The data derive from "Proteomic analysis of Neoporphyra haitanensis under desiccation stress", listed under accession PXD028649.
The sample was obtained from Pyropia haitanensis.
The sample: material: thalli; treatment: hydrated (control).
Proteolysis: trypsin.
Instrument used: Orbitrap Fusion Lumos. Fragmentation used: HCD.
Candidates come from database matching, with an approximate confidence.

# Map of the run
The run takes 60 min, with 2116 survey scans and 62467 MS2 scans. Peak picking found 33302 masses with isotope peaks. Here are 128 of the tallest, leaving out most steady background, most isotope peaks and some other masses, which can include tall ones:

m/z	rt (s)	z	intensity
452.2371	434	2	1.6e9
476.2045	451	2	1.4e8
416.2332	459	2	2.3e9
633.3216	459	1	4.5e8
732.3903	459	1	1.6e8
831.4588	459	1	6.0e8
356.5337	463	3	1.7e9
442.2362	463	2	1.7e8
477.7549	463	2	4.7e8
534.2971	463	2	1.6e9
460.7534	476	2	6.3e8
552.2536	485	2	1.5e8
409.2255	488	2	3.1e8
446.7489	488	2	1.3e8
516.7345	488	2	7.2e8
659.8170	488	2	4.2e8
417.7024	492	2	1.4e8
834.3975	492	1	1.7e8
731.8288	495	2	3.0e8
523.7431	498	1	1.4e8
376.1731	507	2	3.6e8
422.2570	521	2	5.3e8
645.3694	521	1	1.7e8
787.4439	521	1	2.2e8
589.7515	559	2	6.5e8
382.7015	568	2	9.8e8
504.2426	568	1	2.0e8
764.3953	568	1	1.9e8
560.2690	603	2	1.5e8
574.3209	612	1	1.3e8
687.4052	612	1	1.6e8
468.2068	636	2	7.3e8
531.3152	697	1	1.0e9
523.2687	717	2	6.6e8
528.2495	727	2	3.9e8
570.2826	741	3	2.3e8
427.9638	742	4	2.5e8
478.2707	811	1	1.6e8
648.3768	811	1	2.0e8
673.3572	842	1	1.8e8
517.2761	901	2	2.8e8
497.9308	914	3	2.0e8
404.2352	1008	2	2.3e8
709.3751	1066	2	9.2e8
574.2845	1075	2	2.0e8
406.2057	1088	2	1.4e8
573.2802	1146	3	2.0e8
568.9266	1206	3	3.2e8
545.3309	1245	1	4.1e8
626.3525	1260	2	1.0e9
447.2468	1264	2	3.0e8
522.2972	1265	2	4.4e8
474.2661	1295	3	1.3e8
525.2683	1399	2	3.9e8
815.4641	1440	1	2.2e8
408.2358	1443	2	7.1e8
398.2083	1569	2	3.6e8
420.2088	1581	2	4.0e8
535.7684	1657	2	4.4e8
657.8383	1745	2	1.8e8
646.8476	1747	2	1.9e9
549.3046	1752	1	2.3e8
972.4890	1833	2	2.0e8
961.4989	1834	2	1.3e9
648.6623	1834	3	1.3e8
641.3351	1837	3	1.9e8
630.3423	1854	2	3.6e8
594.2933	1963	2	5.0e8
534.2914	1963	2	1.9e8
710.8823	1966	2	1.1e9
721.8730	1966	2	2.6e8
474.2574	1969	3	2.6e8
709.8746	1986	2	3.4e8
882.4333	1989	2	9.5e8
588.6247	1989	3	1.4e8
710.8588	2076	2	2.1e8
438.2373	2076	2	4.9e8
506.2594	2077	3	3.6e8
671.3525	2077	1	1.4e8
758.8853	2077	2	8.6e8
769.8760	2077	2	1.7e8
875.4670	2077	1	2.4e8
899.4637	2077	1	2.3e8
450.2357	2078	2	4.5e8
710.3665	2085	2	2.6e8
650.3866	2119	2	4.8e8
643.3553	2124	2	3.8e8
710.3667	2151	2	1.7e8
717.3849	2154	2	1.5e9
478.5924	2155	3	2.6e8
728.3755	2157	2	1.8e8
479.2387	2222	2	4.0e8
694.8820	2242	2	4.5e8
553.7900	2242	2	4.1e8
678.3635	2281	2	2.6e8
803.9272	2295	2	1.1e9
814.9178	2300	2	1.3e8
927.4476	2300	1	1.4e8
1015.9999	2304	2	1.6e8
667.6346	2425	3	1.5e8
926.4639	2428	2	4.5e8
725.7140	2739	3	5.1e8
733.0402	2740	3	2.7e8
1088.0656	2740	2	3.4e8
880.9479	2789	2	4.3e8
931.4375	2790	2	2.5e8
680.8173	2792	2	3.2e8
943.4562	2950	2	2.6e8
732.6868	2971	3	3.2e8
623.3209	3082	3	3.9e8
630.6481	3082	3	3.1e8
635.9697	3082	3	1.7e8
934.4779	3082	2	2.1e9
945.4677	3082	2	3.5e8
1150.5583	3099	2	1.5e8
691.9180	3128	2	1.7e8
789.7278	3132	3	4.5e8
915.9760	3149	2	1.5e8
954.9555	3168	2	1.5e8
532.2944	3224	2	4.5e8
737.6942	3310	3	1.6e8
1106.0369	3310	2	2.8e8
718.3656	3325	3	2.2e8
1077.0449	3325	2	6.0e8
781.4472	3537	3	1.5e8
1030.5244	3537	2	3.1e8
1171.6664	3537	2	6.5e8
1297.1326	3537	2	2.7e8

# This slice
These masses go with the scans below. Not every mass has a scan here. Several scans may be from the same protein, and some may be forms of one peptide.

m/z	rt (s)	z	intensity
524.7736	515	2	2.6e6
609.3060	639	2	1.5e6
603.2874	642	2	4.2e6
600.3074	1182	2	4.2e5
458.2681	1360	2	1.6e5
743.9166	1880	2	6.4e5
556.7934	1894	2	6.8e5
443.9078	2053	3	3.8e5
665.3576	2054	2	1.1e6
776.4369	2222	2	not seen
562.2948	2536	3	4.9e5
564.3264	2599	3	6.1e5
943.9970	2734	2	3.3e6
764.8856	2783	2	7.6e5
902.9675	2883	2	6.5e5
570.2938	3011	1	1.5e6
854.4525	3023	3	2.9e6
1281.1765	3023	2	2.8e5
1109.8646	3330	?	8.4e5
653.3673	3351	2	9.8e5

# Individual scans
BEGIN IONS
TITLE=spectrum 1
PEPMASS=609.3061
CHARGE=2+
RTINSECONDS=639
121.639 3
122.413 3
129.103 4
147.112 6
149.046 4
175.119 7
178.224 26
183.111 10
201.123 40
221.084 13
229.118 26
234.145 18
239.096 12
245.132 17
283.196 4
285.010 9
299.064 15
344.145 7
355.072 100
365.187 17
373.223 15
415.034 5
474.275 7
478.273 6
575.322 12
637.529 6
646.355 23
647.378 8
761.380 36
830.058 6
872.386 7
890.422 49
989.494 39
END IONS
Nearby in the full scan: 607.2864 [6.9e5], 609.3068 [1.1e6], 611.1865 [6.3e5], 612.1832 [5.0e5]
Ions assigned:
175.119	y1
373.223	y3
474.275	y4
575.322	y5
646.355	y6
761.380	y7
890.422	y8
989.494	y9
229.118	b2
201.123	a2
344.145	int. VED
Top hit: EVVEDATTPTR
Conf.: 99%

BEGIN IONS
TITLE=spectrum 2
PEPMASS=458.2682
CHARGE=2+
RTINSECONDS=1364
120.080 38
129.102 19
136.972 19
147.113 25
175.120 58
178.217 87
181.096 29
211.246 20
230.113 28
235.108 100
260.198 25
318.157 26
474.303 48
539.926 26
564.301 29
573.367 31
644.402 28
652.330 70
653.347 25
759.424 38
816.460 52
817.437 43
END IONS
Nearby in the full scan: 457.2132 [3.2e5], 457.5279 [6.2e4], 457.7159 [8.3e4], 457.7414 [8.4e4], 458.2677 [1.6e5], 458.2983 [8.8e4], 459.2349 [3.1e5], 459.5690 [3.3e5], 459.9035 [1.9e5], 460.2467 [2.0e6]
Ions assigned:
175.120	y1
474.303	y4
573.367	y5
644.402	y6
759.424	y7
816.460	y8
129.102	a2
Top hit: VGDAVSVLR
Conf.: 98%

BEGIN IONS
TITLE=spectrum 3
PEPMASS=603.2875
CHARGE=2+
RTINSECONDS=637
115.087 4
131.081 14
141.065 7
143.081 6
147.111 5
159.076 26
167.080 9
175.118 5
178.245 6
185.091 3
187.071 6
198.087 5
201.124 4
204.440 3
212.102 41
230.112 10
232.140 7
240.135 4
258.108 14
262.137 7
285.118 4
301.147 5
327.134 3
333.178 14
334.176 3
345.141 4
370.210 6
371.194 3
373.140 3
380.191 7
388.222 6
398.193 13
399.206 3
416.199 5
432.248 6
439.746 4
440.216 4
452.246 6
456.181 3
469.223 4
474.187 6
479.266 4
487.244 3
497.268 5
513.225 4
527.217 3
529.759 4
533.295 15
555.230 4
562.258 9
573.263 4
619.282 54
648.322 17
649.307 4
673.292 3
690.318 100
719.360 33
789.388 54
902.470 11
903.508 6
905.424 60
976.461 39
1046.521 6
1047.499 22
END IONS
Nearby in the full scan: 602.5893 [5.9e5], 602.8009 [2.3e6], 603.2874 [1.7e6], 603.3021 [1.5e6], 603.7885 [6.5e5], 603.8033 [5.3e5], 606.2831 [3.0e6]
Ions assigned:
147.111	y1
262.137	y2
333.178	y3
432.248	y4
533.295	y5
648.322	y6
719.360	y7
905.424	y9
976.461	y10
1047.499	y11
159.076	b2
230.112	b3
141.065	b2-H2O
212.102	b3-H2O
131.081	a2
115.087	int. AA-CO
143.081	int. AA
187.071	int. AD
201.124	int. TV
258.108	int. AAD
345.141	int. SAAD
Top hit: ASAADAADTVADK
Conf.: 99%
Likely co-fragmented peptide: GTGSLVAGGSGEGR (2+), giving y1 175.118, y2 232.140, y6 562.258, y7 619.282, y8 690.318, y9 789.388, y10 902.470, y12 1046.521

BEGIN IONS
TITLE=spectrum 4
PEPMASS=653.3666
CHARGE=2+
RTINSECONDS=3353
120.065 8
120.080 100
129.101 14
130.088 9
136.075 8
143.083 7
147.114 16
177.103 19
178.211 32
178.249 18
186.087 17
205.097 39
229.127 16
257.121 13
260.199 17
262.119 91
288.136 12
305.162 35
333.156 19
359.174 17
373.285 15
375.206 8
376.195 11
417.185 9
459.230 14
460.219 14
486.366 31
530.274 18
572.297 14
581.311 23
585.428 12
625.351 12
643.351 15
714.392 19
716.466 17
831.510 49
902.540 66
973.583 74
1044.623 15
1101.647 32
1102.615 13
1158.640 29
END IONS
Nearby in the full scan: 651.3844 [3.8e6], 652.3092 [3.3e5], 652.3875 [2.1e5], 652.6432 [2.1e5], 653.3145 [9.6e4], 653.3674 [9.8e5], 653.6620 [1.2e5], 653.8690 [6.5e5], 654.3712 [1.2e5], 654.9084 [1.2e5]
Ions assigned:
147.114	y1
260.199	y2
373.285	y3
486.366	y4
585.428	y5
716.466	y6
831.510	y7
902.540	y8
973.583	y9
1044.623	y10
1101.647	y11
1158.640	y12
205.097	b2
262.119	b3
333.156	b4
130.088	y1-NH3
177.103	a2
305.162	a4
143.083	int. AA
186.087	int. GGA
459.230	int. DMVL
120.080	Imm-F
Top hit: FGGAAADMVLLLK
Conf.: 99%

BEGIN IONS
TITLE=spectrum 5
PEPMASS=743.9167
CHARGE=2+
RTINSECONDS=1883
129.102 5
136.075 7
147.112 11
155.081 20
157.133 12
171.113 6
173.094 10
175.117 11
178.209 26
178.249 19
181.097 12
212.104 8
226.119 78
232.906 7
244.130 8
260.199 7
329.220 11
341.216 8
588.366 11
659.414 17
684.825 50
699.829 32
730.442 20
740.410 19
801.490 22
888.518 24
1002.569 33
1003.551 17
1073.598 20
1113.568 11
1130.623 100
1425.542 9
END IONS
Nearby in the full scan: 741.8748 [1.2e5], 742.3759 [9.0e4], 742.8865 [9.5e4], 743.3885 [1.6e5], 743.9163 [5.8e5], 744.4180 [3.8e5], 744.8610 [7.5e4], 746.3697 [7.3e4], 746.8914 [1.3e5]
Ions assigned:
147.112	y1
260.199	y2
588.366	y5
659.414	y6
730.442	y7
801.490	y8
888.518	y9
1002.569	y10
1073.598	y11
1130.623	y12
173.094	b2
244.130	b3
129.102	y1-H2O
155.081	b2-H2O
226.119	b3-H2O
171.113	int. IG
Top hit: ATAIGANSAAAQSILK
Conf.: 99%

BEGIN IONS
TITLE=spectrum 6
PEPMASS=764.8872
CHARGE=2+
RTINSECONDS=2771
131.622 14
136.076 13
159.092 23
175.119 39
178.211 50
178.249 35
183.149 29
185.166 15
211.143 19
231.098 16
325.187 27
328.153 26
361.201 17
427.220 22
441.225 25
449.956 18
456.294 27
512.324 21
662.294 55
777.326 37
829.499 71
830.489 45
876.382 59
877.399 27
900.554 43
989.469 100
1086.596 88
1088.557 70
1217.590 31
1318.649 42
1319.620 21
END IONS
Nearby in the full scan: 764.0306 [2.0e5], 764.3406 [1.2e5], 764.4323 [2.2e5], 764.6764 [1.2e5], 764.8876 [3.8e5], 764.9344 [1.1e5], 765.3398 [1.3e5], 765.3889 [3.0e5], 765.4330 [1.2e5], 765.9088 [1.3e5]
Ions assigned:
175.119	y1
361.201	y2
662.294	y5
777.326	y6
876.382	y7
989.469	y8
1088.557	y9
1217.590	y10
1318.649	y11
211.143	b2
183.149	a2
231.098	int. TE
328.153	int. PTE
427.220	int. PTEV
159.092	Imm-W
Top hit: LPTEVLVDGDEWR
Conf.: 99%

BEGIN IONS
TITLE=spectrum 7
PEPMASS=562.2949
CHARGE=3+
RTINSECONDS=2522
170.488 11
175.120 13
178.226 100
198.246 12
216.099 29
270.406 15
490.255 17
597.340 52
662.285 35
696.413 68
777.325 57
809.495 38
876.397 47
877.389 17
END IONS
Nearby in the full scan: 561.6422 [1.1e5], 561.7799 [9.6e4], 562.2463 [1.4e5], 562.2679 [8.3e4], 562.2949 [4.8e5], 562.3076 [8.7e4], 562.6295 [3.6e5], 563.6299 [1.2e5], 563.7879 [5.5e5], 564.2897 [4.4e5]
Relative to scan 6, the neutral mass is about 156.10 Da heavier. Shared peaks include scan 6's y1, y5, y6 and y7.
Ions assigned:
175.120	y1
662.285	y5
777.325	y6
876.397	y7
597.340	b5
696.413	b6
809.495	b7
Top hit: RLPTEVLVDGDEWR
Conf.: 90%

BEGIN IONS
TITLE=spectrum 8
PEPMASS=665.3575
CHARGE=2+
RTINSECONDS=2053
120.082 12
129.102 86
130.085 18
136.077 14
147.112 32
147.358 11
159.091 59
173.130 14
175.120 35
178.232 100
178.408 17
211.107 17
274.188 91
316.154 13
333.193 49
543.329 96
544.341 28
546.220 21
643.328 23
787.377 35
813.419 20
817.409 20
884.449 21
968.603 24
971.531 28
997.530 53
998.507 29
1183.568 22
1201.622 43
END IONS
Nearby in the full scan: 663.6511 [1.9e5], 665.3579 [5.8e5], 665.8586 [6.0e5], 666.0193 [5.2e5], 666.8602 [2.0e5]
Ions assigned:
147.112	y1
333.193	y2
543.329	y4
971.531	y8
1201.622	y10
787.377	b7
884.449	b8
997.530	b9
129.102	y1-H2O
130.085	y1-NH3
159.091	Imm-W
Top hit: KTEADEIPLWK
Conf.: 99%

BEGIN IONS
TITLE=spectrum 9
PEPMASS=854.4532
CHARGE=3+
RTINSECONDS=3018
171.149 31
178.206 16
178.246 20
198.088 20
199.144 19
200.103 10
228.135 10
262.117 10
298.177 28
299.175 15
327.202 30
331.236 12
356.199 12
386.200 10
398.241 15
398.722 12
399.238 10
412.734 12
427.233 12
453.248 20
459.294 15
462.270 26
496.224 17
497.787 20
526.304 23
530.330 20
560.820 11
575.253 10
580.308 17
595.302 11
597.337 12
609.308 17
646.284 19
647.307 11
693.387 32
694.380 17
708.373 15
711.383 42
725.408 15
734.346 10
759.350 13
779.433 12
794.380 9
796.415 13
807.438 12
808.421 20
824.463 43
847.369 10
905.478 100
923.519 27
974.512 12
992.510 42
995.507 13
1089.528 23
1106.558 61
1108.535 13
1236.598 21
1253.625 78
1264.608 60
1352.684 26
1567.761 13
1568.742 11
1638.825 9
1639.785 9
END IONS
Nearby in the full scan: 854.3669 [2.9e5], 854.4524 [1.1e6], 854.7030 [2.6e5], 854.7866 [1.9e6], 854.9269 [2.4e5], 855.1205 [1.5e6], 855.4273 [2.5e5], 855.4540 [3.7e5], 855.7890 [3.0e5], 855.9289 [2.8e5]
Ions assigned:
331.236	y3
459.294	y4
530.330	y5
693.387	y6
808.421	y7
905.478	y8
453.248	y8(2+)
992.510	y9
1106.558	y10
1253.625	y11
1352.684	y12
1567.761	y15
1638.825	y16
199.144	b2
327.202	b3
398.241	b4
526.304	b6
711.383	b8
824.463	b9
923.519	b10
974.512	y9-H2O
1089.528	y10-NH3
1236.598	y11-NH3
807.438	b9-NH3
171.149	a2
200.103	int. QA
228.135	int. VQ
262.117	int. FN
299.175	int. VQA
646.284	int. PDYAQA
Top hit: VVQAGANALVAGSAVFNSPDYAQAIK
Conf.: 98%

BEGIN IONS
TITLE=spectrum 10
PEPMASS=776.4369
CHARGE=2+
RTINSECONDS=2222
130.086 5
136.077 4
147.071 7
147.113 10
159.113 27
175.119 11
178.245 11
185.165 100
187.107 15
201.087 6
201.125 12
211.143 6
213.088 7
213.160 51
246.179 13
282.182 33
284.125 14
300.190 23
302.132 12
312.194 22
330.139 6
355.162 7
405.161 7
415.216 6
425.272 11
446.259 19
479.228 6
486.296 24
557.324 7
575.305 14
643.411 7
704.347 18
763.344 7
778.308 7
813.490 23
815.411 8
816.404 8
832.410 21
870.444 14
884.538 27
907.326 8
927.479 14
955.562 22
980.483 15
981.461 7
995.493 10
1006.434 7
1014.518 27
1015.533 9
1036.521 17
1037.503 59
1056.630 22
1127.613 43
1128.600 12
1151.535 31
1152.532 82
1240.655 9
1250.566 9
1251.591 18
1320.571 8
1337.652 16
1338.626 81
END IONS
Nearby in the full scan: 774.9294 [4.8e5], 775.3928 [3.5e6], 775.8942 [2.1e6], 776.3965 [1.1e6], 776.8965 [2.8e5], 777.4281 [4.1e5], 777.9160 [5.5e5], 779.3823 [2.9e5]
Ions assigned:
147.113	y1
486.296	y4
557.324	y5
870.444	y8
927.479	y9
1014.518	y10
1127.613	y11
1240.655	y12
312.194	b3
425.272	b4
130.086	y1-NH3
Top hit: TPLIISGPSEAPIEK
Conf.: 98%

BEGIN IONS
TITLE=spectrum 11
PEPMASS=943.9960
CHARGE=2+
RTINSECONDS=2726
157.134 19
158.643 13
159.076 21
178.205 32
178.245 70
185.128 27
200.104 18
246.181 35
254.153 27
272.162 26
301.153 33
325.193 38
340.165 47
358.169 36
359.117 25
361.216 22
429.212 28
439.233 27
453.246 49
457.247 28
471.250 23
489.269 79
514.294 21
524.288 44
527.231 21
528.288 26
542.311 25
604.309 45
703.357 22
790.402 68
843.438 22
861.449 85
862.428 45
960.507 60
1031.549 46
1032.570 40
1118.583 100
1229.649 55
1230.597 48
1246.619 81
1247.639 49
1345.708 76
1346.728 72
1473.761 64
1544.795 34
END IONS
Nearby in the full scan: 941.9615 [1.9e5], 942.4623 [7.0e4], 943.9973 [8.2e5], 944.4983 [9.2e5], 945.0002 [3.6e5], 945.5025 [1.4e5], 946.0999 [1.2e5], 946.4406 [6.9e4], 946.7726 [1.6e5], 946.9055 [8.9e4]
Ions assigned: none made
Top hit: unidentified

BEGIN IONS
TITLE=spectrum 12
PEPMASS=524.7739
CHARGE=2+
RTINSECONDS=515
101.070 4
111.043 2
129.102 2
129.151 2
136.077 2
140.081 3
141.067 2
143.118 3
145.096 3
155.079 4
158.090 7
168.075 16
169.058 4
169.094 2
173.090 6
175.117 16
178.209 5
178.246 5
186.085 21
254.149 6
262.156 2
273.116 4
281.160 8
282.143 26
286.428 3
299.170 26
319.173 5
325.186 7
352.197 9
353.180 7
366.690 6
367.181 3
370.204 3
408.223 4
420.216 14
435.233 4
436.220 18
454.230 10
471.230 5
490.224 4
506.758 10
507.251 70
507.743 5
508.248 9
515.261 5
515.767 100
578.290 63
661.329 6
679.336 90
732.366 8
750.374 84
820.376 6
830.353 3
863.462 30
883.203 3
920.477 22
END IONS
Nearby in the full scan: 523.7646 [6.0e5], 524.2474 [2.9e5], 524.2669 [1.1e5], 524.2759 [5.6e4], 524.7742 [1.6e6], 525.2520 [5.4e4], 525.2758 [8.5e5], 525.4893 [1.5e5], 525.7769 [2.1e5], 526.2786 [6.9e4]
Ions assigned:
175.117	y1
319.173	y3
420.216	y4
507.251	y5
578.290	y6
679.336	y7
750.374	y8
863.462	y9
920.477	y10
186.085	b2
299.170	b3
370.204	b4
490.224	y5-NH3
661.329	y7-H2O
732.366	y8-H2O
366.690	y8-H2O(2+)
367.181	y8-NH3(2+)
168.075	b2-H2O
169.058	b2-NH3
281.160	b3-H2O
282.143	b3-NH3
352.197	b4-H2O
353.180	b4-NH3
454.230	b5-NH3
101.070	a1
158.090	a2
515.767	parent-H2O(2+)
145.096	int. AT-CO
155.079	int. AT-H2O
173.090	int. AT
Top hit: QGLATASTGSR
Conf.: 99%

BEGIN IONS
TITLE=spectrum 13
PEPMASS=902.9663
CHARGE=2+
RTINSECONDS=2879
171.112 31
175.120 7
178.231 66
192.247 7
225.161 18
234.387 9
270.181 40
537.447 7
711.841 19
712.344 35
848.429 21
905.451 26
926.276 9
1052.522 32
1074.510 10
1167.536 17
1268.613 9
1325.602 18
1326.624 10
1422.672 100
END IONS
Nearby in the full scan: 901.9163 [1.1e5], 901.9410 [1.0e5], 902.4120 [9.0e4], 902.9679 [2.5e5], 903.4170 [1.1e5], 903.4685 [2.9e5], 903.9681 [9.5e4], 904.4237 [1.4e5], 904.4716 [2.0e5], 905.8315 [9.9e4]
Ions assigned:
175.120	y1
848.429	y8
905.451	y9
1052.522	y10
1167.536	y11
1268.613	y12
1325.602	y13
1422.672	y14
711.841	y14(2+)
171.112	b2
270.181	b3
Top hit: VAVLPGTDFGPGGEGYLR
Conf.: 99%

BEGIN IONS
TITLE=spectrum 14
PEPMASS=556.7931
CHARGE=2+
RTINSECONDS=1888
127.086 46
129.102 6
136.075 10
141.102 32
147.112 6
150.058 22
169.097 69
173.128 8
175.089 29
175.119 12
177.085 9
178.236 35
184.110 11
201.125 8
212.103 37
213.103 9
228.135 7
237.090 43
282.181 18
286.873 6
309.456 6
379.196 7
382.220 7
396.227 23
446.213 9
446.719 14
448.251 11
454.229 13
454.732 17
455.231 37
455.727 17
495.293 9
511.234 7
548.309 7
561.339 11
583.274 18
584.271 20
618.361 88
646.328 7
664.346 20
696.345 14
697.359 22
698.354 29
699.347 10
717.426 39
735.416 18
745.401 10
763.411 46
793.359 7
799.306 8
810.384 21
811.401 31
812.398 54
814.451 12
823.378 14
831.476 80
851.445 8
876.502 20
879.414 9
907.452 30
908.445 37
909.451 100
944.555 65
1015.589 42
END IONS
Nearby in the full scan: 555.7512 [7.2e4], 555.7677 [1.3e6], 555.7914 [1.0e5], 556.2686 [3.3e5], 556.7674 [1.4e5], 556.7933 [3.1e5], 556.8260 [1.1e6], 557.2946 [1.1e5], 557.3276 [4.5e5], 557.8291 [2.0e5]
Ions assigned: none made
Top hit: not identified

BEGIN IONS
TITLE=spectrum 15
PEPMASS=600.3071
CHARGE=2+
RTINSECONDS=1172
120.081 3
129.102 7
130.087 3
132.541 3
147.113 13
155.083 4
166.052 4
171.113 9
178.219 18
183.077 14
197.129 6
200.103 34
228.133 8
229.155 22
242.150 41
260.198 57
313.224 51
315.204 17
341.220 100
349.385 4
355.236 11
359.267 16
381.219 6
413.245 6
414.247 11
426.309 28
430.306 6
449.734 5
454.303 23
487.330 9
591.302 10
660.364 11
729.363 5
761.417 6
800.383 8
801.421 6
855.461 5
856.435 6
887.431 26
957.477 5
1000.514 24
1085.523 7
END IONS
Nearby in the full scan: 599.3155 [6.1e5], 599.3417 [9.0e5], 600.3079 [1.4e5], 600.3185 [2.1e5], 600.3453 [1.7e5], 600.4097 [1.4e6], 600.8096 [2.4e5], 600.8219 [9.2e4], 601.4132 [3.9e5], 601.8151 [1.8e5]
Ions assigned:
147.113	y1
381.219	y3
729.363	y6
800.383	y7
887.431	y8
1000.514	y9
200.103	b2
129.102	y1-H2O
130.087	y1-NH3
183.077	b2-NH3
591.302	parent-H2O(2+)
Top hit: AQISANYAAYK
Conf.: 99%

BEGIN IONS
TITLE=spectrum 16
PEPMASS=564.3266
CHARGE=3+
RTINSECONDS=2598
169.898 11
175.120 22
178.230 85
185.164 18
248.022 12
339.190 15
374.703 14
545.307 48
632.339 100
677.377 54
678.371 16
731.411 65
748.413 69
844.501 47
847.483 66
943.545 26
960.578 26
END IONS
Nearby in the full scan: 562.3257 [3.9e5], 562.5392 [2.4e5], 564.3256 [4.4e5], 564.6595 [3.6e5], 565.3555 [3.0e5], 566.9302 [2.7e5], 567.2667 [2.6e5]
Ions assigned:
175.120	y1
545.307	y5
632.339	y6
731.411	y7
844.501	y8
677.377	b8
339.190	b8(2+)
748.413	b9
847.483	b10
960.578	b11
Top hit: HLAGLGAGAVLVSGAELR
Conf.: 90%

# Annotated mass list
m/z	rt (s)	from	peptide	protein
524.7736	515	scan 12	QGLATASTGSR	Uncharacterized protein (A0ACC3BWQ8)
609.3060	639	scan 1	EVVEDATTPTR	Uncharacterized protein (A0ACC3CAG7)
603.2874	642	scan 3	ASAADAADTVADK	Uncharacterized protein (A0ACC3CAG7)
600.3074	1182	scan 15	AQISANYAAYK	Uncharacterized protein (A0ACC3BQP7)
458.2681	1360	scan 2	VGDAVSVLR	Uncharacterized protein (A0ACC3BRW7)
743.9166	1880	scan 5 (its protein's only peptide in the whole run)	ATAIGANSAAAQSILK	Uncharacterized protein (A0ACC3BVE1) (rests on one peptide)
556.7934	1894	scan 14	unknown	-
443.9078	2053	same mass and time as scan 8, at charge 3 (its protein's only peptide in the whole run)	KTEADEIPLWK	Uncharacterized protein (A0ACC3BYT0) (rests on one peptide)
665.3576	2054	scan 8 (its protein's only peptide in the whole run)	KTEADEIPLWK	Uncharacterized protein (A0ACC3BYT0) (rests on one peptide)
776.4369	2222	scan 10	TPLIISGPSEAPIEK	secA
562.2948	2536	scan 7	RLPTEVLVDGDEWR	Uncharacterized protein (A0ACC3BQP7)
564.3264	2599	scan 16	HLAGLGAGAVLVSGAELR	Uncharacterized protein (A0ACC3BQP7)
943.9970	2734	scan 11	unknown	-
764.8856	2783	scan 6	LPTEVLVDGDEWR	Uncharacterized protein (A0ACC3BQP7)
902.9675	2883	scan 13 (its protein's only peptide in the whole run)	VAVLPGTDFGPGGEGYLR	Uncharacterized protein (A0ACC3C6R2) (rests on one peptide)
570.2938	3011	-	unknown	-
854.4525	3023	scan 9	VVQAGANALVAGSAVFNSPDYAQAIK	Uncharacterized protein (A0ACC3BZE2)
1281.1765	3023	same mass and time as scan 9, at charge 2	VVQAGANALVAGSAVFNSPDYAQAIK	Uncharacterized protein (A0ACC3BZE2)
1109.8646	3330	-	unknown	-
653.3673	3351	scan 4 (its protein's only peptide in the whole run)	FGGAAADMVLLLK	Uncharacterized protein (A0ACC3CJE0) (rests on one peptide)

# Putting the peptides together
- Scans 1 and 3: 2 peptides of Uncharacterized protein (I4F81_009487, A0ACC3CAG7, Pyropia yezoensis). These scans cover residues 179-191 and 520-530 of its 587 residues.
- Scans 6, 7, 15 and 16: 4 peptides of Uncharacterized protein (I4F81_002914, A0ACC3BQP7, Pyropia yezoensis). These scans cover residues 125-135, 160-177 and 477-490 of its 510 residues.